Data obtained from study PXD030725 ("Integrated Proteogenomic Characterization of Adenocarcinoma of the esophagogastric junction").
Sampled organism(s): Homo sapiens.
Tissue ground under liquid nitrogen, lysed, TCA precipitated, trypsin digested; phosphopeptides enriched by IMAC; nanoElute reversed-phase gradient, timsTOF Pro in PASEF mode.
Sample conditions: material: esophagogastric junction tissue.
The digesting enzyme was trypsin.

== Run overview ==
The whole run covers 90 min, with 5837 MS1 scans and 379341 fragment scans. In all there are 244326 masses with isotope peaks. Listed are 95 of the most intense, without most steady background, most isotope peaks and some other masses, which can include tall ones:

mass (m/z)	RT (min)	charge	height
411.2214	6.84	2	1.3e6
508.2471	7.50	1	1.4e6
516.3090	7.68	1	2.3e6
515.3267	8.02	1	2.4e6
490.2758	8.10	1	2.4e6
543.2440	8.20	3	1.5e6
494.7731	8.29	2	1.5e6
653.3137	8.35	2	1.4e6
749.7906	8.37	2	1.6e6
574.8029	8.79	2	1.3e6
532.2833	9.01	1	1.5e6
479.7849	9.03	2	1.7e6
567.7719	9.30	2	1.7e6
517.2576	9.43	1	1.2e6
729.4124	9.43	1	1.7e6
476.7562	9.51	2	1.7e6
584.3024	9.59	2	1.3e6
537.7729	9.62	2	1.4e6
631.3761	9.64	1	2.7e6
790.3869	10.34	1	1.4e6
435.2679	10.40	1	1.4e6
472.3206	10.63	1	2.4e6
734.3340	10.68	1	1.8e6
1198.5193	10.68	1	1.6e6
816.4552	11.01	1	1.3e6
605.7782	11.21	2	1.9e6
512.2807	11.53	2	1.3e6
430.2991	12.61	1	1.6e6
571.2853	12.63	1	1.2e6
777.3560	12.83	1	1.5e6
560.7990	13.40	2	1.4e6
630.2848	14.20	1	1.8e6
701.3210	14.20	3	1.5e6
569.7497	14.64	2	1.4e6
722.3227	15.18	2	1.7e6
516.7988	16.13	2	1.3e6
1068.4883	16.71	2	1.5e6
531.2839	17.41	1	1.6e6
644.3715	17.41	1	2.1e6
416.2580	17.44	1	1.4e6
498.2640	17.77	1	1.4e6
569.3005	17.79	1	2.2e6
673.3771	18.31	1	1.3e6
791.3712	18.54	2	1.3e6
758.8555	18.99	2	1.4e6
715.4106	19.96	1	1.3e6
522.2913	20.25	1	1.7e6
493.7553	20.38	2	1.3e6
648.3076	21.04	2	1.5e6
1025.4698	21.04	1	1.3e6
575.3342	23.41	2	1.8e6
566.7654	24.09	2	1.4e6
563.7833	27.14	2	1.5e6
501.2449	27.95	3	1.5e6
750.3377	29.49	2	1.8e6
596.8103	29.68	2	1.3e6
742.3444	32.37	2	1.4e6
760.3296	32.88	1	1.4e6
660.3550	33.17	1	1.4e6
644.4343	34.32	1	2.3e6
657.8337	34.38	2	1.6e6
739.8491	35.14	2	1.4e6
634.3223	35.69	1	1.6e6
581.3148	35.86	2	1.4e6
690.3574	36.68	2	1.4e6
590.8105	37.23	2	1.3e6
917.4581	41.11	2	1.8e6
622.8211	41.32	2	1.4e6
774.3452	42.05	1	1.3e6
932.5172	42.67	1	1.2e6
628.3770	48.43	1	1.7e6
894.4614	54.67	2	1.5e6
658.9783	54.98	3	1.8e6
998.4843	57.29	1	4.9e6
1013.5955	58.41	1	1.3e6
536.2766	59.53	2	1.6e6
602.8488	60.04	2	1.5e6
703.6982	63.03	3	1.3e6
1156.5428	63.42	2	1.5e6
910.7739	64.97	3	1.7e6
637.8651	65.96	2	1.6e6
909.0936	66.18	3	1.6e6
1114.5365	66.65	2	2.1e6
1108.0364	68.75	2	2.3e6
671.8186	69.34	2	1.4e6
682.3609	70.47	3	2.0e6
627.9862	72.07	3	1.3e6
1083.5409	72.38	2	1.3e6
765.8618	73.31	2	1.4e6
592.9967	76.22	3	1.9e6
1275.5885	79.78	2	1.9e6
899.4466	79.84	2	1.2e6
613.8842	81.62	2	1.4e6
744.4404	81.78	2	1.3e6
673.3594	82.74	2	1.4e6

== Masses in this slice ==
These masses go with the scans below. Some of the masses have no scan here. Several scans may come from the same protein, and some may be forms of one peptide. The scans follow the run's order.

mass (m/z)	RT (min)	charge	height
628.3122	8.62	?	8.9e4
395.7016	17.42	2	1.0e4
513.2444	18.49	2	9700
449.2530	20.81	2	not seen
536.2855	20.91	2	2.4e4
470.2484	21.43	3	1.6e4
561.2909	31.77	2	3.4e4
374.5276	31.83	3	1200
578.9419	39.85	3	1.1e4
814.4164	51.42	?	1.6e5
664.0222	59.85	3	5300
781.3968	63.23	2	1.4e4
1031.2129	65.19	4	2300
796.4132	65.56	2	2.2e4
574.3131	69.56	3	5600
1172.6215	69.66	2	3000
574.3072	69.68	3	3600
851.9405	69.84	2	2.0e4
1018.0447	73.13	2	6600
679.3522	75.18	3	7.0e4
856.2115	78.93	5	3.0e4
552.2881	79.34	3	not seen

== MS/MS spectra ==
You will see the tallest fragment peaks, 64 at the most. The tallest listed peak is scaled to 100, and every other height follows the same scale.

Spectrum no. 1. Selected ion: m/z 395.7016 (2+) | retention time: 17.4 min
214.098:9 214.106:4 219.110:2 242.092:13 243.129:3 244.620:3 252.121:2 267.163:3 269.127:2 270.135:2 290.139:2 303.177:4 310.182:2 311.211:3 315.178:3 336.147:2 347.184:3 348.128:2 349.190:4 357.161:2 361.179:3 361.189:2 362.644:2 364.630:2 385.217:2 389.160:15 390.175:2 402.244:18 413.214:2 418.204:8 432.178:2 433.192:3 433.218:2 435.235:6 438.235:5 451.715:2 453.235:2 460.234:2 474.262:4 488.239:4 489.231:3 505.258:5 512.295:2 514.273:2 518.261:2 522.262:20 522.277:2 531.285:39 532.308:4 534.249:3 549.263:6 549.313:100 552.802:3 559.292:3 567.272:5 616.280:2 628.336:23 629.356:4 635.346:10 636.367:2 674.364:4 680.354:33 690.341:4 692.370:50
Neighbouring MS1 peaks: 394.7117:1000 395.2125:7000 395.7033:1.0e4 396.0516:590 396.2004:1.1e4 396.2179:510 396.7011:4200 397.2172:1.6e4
Rank 1: none found

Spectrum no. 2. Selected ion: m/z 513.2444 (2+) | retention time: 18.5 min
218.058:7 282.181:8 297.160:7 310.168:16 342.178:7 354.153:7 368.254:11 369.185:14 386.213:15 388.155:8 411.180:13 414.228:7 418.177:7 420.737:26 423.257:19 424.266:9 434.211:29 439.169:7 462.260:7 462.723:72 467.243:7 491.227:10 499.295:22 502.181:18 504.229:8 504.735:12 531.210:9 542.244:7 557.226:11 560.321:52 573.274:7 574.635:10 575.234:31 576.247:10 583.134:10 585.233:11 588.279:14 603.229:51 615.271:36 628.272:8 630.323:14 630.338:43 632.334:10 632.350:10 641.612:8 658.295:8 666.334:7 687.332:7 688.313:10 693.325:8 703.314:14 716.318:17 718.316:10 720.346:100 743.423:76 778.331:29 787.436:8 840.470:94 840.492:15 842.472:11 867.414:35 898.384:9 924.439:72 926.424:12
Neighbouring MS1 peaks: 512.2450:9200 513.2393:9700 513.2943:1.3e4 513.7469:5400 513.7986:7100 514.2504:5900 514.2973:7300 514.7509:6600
Rank 1: TGFC[Carbamidomethyl]HLYK, probability 99%
Ions assigned: y3 at 423.26, y4 at 560.32, y5 at 720.35, y6 at 867.41, y6^2 at 434.21, y7 at 924.44, y7^2 at 462.72, b5 at 603.23, b6 at 716.32, y5-NH3 at 703.31, a5 at 575.23, precursor-NH3^2 at 504.74, internal C[Carbamidomethyl]HL at 411.18, internal GFC[Carbamidomethyl]H at 502.18
Further peaks fit a co-eluting peptide: GKPLMLNPR/2 at m/z 513.30, with y3 at 386.21, y4 at 499.30, y5 at 630.34, y6 at 743.42, y7 at 840.47

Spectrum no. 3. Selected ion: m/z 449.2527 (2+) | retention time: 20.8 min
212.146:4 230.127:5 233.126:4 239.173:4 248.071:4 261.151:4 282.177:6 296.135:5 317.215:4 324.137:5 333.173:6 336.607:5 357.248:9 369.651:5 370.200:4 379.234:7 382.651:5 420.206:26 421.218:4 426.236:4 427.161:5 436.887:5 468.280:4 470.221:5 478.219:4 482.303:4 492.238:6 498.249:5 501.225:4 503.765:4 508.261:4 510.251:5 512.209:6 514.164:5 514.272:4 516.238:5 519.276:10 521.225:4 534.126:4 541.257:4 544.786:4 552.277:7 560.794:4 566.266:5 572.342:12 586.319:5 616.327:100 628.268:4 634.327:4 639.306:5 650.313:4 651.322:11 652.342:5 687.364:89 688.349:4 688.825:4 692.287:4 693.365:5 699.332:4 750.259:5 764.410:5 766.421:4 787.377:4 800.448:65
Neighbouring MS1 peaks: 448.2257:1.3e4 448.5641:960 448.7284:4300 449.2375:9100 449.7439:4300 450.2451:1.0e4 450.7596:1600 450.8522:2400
Rank 1: PLAPVSGEK, probability 99%
Ions assigned: y3 at 333.17, y4 at 420.21, y5 at 519.28, y6 at 616.33, y7 at 687.36, y8 at 800.45, b3 at 282.18, b4 at 379.23, internal PVSGE at 470.22

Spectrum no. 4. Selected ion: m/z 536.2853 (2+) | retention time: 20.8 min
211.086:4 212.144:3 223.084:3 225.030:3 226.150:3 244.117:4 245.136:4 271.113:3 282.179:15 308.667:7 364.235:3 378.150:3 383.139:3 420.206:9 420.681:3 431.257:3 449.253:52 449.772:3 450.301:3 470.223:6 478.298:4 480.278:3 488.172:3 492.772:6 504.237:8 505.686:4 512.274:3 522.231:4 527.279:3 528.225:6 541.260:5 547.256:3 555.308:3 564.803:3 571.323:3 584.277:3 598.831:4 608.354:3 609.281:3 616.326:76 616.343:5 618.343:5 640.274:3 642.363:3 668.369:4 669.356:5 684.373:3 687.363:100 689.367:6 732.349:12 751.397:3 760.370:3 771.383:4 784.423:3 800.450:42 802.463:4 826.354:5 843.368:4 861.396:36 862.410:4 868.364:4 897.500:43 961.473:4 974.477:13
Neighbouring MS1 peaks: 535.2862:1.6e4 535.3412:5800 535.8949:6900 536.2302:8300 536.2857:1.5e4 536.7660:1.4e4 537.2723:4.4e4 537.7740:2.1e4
Against scan 3, the neutral mass is about 174.07 Da heavier. Recurring here: scan 3's y4, y6, y7 and y8.
Rank 1: SSPLAPVSGEK, probability 99%
Ions assigned: y4 at 420.21, y6 at 616.33, y6^2 at 308.67, y7 at 687.36, y8 at 800.45, y9 at 897.50, y9^2 at 449.25, y10^2 at 492.77, y7-H2O at 669.36, precursor-H2O^2 at 527.28, internal PLA at 282.18, internal PVSGE at 470.22, internal PLAPV at 478.30

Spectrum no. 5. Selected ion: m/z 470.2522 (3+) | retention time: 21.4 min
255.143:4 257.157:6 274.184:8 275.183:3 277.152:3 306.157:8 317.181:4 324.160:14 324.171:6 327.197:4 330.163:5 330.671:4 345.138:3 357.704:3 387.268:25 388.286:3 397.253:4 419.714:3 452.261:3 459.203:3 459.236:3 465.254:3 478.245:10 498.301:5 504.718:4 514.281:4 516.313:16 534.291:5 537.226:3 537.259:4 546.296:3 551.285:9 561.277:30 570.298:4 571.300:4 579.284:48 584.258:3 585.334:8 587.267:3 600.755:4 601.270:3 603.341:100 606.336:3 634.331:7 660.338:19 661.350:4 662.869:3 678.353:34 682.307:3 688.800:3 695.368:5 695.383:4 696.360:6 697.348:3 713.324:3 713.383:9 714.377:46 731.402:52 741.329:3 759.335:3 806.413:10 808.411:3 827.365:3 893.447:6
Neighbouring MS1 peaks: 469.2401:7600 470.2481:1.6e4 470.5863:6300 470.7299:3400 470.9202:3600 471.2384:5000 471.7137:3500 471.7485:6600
Rank 1: SVHPGTVQSELVR, probability 99%
Ions assigned: y2 at 274.18, y3 at 387.27, y4 at 516.31, y5 at 603.34, y6 at 731.40, b3 at 324.17, b5 at 478.25, b6 at 579.28, b7 at 678.35, b8 at 806.41, b9 at 893.45, y2-NH3 at 257.16, y4-H2O at 498.30, y5-H2O at 585.33, y6-H2O at 713.38, y6-NH3 at 714.38, y10-H2O^2 at 534.29, b3-H2O at 306.16, b6-H2O at 561.28, b7-H2O at 660.34, b7-H2O^2 at 330.67, internal SEL at 330.16, internal QSE at 345.14

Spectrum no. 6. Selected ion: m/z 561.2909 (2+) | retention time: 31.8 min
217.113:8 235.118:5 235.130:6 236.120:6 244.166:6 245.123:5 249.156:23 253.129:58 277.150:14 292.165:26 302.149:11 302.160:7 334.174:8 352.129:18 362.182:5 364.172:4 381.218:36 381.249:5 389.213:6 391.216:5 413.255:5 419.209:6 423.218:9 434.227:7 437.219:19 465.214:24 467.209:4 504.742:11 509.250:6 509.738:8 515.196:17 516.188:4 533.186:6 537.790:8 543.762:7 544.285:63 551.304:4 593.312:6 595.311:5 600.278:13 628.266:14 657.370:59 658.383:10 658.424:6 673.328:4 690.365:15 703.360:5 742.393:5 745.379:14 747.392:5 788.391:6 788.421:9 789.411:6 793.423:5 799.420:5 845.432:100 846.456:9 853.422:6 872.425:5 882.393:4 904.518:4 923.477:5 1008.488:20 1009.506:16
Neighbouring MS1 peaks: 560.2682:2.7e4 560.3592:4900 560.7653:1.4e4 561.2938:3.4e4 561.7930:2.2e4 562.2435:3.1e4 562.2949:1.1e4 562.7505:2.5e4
Rank 1: LYGMIYKPH, probability 85%; or LYGMLYKPH, probability 15%
The I/L forms fit the peaks equally well.
Ions assigned, taking the likeliest candidate: y2 at 253.13, y3 at 381.22, y4 at 544.29, y5 at 657.37, y6 at 788.42, y7 at 845.43, y7^2 at 423.22, y8 at 1008.49, y8^2 at 504.74, b2 at 277.15, b3 at 334.17, b4 at 465.21, y2-H2O at 235.12, a2 at 249.16, a4 at 437.22, internal YK at 292.17, internal GMI at 302.15, internal YGM at 352.13

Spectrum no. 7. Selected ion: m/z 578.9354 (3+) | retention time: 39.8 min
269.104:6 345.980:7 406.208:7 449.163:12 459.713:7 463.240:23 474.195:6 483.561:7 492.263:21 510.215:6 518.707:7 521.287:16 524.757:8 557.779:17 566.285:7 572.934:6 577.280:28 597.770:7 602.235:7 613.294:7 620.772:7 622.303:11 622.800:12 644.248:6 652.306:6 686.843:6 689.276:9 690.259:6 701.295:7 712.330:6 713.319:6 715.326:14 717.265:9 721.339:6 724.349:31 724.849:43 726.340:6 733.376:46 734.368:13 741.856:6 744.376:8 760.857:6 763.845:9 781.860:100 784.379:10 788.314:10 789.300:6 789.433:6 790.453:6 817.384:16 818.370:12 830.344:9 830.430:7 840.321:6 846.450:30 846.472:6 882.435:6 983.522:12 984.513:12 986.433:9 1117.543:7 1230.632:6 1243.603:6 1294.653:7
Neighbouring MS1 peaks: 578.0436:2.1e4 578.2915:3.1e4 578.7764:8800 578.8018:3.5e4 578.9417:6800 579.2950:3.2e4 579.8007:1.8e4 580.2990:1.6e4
Rank 1: TADGFEMHIGVNHLGH, probability 99%
Ions assigned: y4 at 463.24, y5 at 577.28, y7 at 733.38, y8 at 846.45, y9 at 983.52, y9^2 at 492.26, y10^2 at 557.78, y11 at 1243.60, y11^2 at 622.30, y13^2 at 724.35, y14^2 at 781.86, y15^2 at 817.38, y11-H2O^2 at 613.29, y12-H2O^2 at 686.84, b5-H2O at 474.20, precursor-H2O^3 at 572.93, y11^2 M+1 at 622.80, y13^2 M+1 at 724.85

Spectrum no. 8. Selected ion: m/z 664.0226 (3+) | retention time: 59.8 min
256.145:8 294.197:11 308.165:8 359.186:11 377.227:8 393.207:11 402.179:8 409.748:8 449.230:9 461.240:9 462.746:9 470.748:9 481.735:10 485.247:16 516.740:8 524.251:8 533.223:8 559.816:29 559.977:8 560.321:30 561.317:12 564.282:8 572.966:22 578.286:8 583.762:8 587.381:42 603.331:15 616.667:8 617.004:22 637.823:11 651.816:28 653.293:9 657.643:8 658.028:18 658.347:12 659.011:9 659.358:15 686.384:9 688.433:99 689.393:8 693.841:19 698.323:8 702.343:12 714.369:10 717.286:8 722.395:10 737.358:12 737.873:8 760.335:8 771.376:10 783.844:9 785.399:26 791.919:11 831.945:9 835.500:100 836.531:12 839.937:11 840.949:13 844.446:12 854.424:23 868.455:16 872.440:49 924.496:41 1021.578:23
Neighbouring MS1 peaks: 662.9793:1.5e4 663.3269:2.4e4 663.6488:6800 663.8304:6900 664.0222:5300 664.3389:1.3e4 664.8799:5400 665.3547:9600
Rank 1: AALGPHTHSPWFTSLVLR, probability 90%
Ions assigned: y5 at 587.38, y5^2 at 294.20, y6 at 688.43, y7 at 835.50, y8 at 1021.58, y9^2 at 559.82, y10^2 at 603.33, y12^2 at 722.40, y16^2 at 924.50, y16^3 at 616.67, b8 at 785.40, b8^2 at 393.21, b9 at 872.44, b10^2 at 485.25, b11^2 at 578.29, b12^2 at 651.82, b13^2 at 702.34, y7-NH3^2 at 409.75, b9-H2O at 854.42, precursor-H2O^3 at 658.03, precursor-NH3^3 at 658.35, y9^2 M+1 at 560.32

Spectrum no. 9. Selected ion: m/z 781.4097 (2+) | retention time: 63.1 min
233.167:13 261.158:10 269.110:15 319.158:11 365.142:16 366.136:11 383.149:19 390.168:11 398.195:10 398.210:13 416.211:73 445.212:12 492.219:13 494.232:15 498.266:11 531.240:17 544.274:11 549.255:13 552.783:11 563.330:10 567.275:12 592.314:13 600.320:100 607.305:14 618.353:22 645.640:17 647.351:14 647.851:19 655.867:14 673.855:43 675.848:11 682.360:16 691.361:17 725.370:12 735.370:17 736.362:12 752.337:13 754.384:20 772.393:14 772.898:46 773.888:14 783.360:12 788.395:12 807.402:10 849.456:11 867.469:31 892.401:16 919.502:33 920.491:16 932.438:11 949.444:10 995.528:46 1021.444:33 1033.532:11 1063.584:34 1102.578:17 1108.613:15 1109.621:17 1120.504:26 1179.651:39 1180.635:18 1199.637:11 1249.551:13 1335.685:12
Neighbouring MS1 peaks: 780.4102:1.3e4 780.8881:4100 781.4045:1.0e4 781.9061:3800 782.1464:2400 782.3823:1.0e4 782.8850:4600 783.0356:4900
Rank 1: LFGAVEHLQLANSY, probability 99%
Ions assigned: y2 at 269.11, y3 at 383.15, y5 at 567.28, b2 at 261.16, b7 at 754.38, b8 at 867.47, b9 at 995.53, b9^2 at 498.27, b10 at 1108.61, b11 at 1179.65, b12^2 at 647.35, y3-H2O at 365.14, b8-H2O at 849.46, a2 at 233.17, precursor-H2O^2 at 772.39, b12^2 M+1 at 647.85, b10 M+1 at 1109.62

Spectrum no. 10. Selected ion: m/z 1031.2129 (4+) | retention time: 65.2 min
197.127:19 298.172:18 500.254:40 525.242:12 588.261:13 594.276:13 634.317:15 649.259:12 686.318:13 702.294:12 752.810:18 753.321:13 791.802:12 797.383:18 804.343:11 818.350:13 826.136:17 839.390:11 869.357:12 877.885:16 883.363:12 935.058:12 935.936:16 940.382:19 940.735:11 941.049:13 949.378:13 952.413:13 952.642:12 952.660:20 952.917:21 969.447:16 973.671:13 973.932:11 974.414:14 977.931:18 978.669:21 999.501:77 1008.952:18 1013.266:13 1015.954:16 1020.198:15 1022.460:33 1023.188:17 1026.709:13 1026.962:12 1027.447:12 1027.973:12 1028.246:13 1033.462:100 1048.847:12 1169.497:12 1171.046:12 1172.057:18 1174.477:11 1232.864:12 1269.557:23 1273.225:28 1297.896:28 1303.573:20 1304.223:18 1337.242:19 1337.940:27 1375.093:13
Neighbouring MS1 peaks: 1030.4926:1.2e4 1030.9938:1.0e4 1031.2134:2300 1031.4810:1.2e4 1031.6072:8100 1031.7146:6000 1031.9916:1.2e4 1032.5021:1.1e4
Rank 1: LTTPGFSHSC[Carbamidomethyl]SMSQNFDMFVSHYSSVSTPPC[Carbamidomethyl]VHVYK, probability 60%; or another sequence or form, probability 40%
Ions assigned: y8 at 999.50, y8^2 at 500.25, y33^3 at 1269.56, y33^4 at 952.41, b11^2 at 588.26, b15^2 at 818.35, b17^2 at 949.38, b24^2 at 1375.09, b2-H2O at 197.13, b3-H2O at 298.17, b14-NH3^2 at 752.81, b16-NH3^2 at 883.36, b17-H2O^2 at 940.38, precursor-H2O^4 at 1026.71, precursor-NH3^4 at 1026.96, y33^4 M+1 at 952.66, y33^4 M+2 at 952.92

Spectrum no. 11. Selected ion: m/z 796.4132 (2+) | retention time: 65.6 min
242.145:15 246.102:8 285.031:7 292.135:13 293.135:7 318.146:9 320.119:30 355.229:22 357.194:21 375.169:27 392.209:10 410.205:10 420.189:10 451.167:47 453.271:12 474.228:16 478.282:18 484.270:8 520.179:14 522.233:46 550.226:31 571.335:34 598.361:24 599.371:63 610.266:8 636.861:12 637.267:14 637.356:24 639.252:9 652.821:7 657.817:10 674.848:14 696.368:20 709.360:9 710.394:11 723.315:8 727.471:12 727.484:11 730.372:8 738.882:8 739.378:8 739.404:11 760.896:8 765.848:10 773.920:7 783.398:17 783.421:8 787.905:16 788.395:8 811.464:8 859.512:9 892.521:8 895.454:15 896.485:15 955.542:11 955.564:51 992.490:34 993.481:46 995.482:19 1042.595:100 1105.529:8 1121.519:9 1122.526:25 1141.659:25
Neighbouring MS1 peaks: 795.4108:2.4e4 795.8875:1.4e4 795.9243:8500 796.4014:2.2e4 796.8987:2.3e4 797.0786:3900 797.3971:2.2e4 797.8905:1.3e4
Rank 1: N[Deamidated]GFMVSPMKPLEIK, probability 95%
Ions assigned: y5 at 599.37, y6 at 727.47, y8 at 955.56, y8^2 at 478.28, y9 at 1042.60, y10 at 1141.66, y10^2 at 571.34, y11^2 at 636.86, y12^2 at 710.39, b3 at 320.12, b4 at 451.17, b5 at 550.23, b6 at 637.27, b12-H2O^2 at 657.82, precursor-NH3^2 at 787.91, internal MVS at 318.15, internal PMK at 357.19, internal PLEI at 453.27

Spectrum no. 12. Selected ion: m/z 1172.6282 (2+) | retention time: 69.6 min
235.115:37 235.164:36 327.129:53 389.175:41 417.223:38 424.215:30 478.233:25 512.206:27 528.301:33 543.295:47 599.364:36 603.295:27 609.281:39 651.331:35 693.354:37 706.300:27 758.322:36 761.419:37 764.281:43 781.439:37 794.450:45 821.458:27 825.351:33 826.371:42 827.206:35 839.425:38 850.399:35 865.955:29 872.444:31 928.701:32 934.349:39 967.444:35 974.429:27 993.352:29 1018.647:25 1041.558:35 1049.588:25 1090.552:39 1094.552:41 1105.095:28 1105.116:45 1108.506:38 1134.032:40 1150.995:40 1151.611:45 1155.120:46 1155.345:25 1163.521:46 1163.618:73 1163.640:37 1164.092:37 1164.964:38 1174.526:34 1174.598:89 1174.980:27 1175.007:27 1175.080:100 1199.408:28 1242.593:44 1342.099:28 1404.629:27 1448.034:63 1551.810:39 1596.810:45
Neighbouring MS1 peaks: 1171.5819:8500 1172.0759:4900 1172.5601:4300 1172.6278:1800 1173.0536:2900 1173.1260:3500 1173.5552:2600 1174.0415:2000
Rank 1: HPTVLFVYGGPQVQLVNNSFK, probability 60%; or another sequence or form, probability 40%
Ions assigned: y7 at 821.46, b2 at 235.12, b7 at 794.45, y4-NH3 at 478.23, b4-H2O at 417.22, b20-H2O^2 at 1090.55, precursor-H2O^2 at 1163.62, precursor-NH3^2 at 1164.09

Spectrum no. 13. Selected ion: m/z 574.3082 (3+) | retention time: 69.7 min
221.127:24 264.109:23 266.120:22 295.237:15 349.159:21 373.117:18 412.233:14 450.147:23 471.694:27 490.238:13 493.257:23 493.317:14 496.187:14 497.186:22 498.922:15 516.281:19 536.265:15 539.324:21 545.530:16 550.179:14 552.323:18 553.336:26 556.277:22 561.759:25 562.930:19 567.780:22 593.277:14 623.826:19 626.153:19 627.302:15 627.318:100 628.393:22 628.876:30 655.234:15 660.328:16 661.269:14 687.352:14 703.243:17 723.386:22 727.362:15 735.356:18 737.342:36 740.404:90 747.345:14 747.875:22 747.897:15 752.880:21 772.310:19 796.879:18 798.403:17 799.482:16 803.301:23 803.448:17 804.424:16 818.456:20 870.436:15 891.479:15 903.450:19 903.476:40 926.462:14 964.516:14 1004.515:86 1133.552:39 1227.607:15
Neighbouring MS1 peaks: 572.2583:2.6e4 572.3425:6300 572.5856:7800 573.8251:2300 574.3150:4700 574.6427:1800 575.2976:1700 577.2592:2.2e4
Rank 1: ILTFLETYLASGHQK, probability 99%
Ions assigned: y3 at 412.23, y5 at 556.28, y6 at 627.32, y7 at 740.40, y8 at 903.48, y9 at 1004.52, y10 at 1133.55, y11^2 at 623.83, y13^2 at 747.88, y13^3 at 498.92, y14^2 at 804.42, b7 at 818.46, y7-NH3 at 723.39

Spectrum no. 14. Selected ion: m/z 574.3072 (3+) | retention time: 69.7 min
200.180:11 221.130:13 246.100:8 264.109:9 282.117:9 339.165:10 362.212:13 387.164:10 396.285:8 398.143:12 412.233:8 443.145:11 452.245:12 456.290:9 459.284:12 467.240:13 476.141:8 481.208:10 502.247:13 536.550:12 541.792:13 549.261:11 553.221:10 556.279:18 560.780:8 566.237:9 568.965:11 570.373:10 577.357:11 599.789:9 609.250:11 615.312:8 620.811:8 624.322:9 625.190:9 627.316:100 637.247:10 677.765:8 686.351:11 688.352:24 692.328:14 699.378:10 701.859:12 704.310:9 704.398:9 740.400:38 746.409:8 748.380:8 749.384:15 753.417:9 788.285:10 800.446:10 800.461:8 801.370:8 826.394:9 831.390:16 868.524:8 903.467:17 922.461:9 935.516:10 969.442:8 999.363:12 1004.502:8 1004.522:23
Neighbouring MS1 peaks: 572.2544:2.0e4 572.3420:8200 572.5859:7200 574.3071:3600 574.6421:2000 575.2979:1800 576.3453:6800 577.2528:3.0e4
Same precursor as scan 13 and at about the same time. The peaks in common include scan 13's y3, y5, y6, y7, y8 and y9.
Rank 1: ILTFLETYLASGHQK, probability 90%
Ions assigned: y3 at 412.23, y5 at 556.28, y6 at 627.32, y7 at 740.40, y8 at 903.47, y8^2 at 452.25, y9 at 1004.52, y11-NH3^2 at 615.31, y12-H2O^2 at 688.35, b5-H2O at 570.37, b7-H2O at 800.46, internal SGH-H2O at 264.11, internal SGH at 282.12

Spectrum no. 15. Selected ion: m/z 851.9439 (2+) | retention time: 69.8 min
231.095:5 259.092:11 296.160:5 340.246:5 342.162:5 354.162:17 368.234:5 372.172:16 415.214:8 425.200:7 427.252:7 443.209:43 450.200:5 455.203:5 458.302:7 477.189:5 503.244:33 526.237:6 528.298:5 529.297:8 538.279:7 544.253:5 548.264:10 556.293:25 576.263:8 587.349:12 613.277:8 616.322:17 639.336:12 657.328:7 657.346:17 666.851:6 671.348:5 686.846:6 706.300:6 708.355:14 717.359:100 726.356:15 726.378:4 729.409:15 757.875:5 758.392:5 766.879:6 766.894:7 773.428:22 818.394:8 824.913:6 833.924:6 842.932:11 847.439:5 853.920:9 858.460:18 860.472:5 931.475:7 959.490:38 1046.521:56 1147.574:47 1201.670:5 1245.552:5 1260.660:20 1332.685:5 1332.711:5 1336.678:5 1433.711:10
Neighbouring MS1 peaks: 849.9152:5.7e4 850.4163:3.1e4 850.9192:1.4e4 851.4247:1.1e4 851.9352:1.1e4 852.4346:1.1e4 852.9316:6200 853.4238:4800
Rank 1: EEIALTSGEWEVLAR, probability 90%
Ions assigned: y4 at 458.30, y5 at 587.35, y6 at 773.43, y8 at 959.49, y9 at 1046.52, y10 at 1147.57, y11 at 1260.66, b2 at 259.09, b3 at 372.17, b4 at 443.21, b5 at 556.29, b6 at 657.35, b11 at 1245.55, b3-H2O at 354.16, b4-H2O at 425.20, b5-H2O at 538.28, b6-H2O at 639.34, b7-H2O at 726.38, a2 at 231.10, a4 at 415.21, a5 at 528.30, precursor-H2O^2 at 842.93, internal EIAL at 427.25

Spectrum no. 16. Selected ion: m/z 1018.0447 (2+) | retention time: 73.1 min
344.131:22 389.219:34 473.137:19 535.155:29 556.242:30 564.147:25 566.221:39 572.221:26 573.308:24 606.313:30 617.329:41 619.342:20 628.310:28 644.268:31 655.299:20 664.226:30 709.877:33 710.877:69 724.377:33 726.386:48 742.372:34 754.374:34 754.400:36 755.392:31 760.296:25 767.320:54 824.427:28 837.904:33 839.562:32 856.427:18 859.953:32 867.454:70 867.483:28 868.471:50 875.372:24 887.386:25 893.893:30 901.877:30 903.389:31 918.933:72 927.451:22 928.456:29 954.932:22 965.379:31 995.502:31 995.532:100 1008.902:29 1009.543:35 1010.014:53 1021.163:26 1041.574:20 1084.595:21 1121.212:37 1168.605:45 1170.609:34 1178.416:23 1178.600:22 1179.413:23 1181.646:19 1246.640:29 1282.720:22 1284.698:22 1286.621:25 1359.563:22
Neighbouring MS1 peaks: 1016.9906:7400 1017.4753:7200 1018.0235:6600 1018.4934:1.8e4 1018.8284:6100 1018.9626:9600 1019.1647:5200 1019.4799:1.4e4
Relative to scan 9, this peptide measures about 473.27 Da heavier. Shared peaks include that scan's b7, b8 and b9. Shifted by that mass: scan 9's y3 to 856.43 (y7 here).
Rank 1: LFGAVEHLQLANSYGLFR, probability 90%
Ions assigned: y7 at 856.43, y8 at 927.45, y10 at 1168.61, y12^2 at 709.88, b4 at 389.22, b6 at 617.33, b7 at 754.40, b8 at 867.48, b9 at 995.53, y6-H2O at 724.38, precursor-NH3^2 at 1009.54

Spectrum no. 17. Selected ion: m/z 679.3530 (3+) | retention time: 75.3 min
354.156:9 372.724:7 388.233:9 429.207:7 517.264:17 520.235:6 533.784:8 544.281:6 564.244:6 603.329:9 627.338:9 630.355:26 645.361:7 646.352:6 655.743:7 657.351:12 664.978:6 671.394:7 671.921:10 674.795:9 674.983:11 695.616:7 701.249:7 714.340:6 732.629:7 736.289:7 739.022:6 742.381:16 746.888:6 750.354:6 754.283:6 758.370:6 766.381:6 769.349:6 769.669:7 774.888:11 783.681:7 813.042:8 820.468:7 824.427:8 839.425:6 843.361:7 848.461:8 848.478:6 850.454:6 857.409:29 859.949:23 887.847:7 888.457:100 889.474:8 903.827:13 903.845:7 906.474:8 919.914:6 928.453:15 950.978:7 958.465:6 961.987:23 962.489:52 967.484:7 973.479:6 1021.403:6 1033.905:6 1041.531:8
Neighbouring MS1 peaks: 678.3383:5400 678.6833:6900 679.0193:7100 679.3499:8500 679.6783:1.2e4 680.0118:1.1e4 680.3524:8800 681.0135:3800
Rank 1: LFGAVEHLQLAN[Deamidated]SYGLFR, probability 99%
Ions assigned: y6 at 742.38, y7 at 857.41, y7^2 at 429.21, y8 at 928.45, y9 at 1041.53, y13^2 at 774.89, y14^2 at 824.43, y15^2 at 859.95, y16^2 at 888.46, y17^2 at 961.99, y13-NH3^2 at 766.38, y17^2 M+1 at 962.49

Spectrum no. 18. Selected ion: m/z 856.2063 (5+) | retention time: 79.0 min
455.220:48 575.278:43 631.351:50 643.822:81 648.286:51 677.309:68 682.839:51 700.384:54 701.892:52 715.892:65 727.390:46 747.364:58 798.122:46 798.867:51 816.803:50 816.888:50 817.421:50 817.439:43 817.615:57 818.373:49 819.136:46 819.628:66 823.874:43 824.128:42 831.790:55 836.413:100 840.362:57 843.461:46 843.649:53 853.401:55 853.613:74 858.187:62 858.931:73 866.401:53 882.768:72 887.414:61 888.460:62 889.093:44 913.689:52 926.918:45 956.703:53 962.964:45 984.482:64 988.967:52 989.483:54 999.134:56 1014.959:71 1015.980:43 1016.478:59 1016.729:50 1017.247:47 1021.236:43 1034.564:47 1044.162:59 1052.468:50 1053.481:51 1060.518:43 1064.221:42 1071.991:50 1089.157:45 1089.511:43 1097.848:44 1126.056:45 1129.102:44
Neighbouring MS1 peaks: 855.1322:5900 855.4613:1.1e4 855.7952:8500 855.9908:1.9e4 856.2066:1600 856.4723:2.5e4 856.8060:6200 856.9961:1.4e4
Rank 1: TPQQGAQTSLHC[Carbamidomethyl]ALTEGLEILSGNHFSDC[Carbamidomethyl]HVAWVSAQAR, probability 60%; or another sequence or form, probability 40%
Ions assigned: y6 at 631.35, y7 at 817.44, y8 at 888.46, y18^2 at 1014.96, b4 at 455.22, b11^2 at 575.28, b14^2 at 747.36, b16-H2O^2 at 853.40

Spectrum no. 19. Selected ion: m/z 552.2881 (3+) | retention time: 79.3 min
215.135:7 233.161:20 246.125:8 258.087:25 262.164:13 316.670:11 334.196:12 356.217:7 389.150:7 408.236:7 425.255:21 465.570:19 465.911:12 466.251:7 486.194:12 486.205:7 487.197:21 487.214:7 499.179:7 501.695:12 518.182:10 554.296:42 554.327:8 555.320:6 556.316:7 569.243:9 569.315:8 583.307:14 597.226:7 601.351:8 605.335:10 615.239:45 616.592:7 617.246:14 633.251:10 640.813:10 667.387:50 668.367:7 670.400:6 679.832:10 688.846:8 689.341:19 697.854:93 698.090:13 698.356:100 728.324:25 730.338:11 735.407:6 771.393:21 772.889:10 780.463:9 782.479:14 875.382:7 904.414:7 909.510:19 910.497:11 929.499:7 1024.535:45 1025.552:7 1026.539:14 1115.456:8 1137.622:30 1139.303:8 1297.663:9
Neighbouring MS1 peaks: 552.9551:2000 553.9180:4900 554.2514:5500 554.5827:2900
Rank 1: IFPC[Carbamidomethyl]LDELLEIHR, probability 99%
Ions assigned: y3 at 425.26, y4 at 554.30, y5 at 667.39, y5^2 at 334.20, y6 at 780.46, y7 at 909.51, y8 at 1024.54, y9 at 1137.62, y9^2 at 569.32, y10 at 1297.66, y11^2 at 697.85, y11^3 at 465.57, y12^2 at 771.39, b7 at 875.38, y3-NH3 at 408.24, y10-NH3^2 at 640.81, y11-H2O^2 at 688.85, y11-NH3^2 at 689.34, a2 at 233.16, internal PC[Carbamidomethyl] at 258.09, internal ELL at 356.22, internal PC[Carbamidomethyl]LDE at 615.24, internal PC[Carbamidomethyl]LDEL at 728.32, y11^2 M+1 at 698.36

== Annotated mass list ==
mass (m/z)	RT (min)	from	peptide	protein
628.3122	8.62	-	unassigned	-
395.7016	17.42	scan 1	unassigned	-
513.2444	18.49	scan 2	TGFC[Carbamidomethyl]HLYK	DPP9
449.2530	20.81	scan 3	PLAPVSGEK	LMF2
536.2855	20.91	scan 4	SSPLAPVSGEK	LMF2
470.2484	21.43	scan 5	SVHPGTVQSELVR	RDH11
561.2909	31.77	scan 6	LYGMIYKPH	DPP9 (or a close relative)
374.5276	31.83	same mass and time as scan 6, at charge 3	LYGMIYKPH	DPP9 (or a close relative)
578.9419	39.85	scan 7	TADGFEMHIGVNHLGH	RDH11
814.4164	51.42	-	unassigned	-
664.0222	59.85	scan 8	AALGPHTHSPWFTSLVLR	LMF2
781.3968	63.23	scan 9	LFGAVEHLQLANSY	LMF2
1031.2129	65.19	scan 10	LTTPGFSHSC[Carbamidomethyl]SMSQNFDMFVSHYSSVSTPPC[Carbamidomethyl]VHVYK (uncertain)	DPP9, if the peptide is right
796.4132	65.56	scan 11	N[Deamidated]GFMVSPMKPLEIK	DPP9
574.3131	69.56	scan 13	ILTFLETYLASGHQK	TCP11L1
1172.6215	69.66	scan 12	HPTVLFVYGGPQVQLVNNSFK (uncertain)	DPP9, if the peptide is right
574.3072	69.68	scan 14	ILTFLETYLASGHQK	TCP11L1
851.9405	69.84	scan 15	EEIALTSGEWEVLAR	DPP9
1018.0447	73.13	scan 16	LFGAVEHLQLANSYGLFR	LMF2
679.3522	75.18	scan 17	LFGAVEHLQLAN[Deamidated]SYGLFR	LMF2
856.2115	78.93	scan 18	TPQQGAQTSLHC[Carbamidomethyl]ALTEGLEILSGNHFSDC[Carbamidomethyl]HVAWVSAQAR (uncertain)	RDH11, if the peptide is right
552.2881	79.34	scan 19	IFPC[Carbamidomethyl]LDELLEIHR	ARHGEF28

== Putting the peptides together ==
- Scans 2, 6, 11 and 15: 4 peptides of Dipeptidyl peptidase 9 (DPP9, Q86TI2). These scans cover residues 168-181, 449-456, 485-499 and 621-629 of its 863 residues. 1 of the peptides could also come from a close relative. Scans 10 and 12 may belong here too.
- Scans 3, 4, 8, 9, 16 and 17: 5 peptides of Lipase maturation factor 2 (LMF2, Q9BU23). These scans cover residues 439-456, 511-528 and 663-673 of its 707 residues.
- Scans 5 and 7: 2 peptides of Retinol dehydrogenase 11 (RDH11, Q8TC12). These scans cover residues 138-153 and 229-241 of its 318 residues. Scan 18 may belong here too.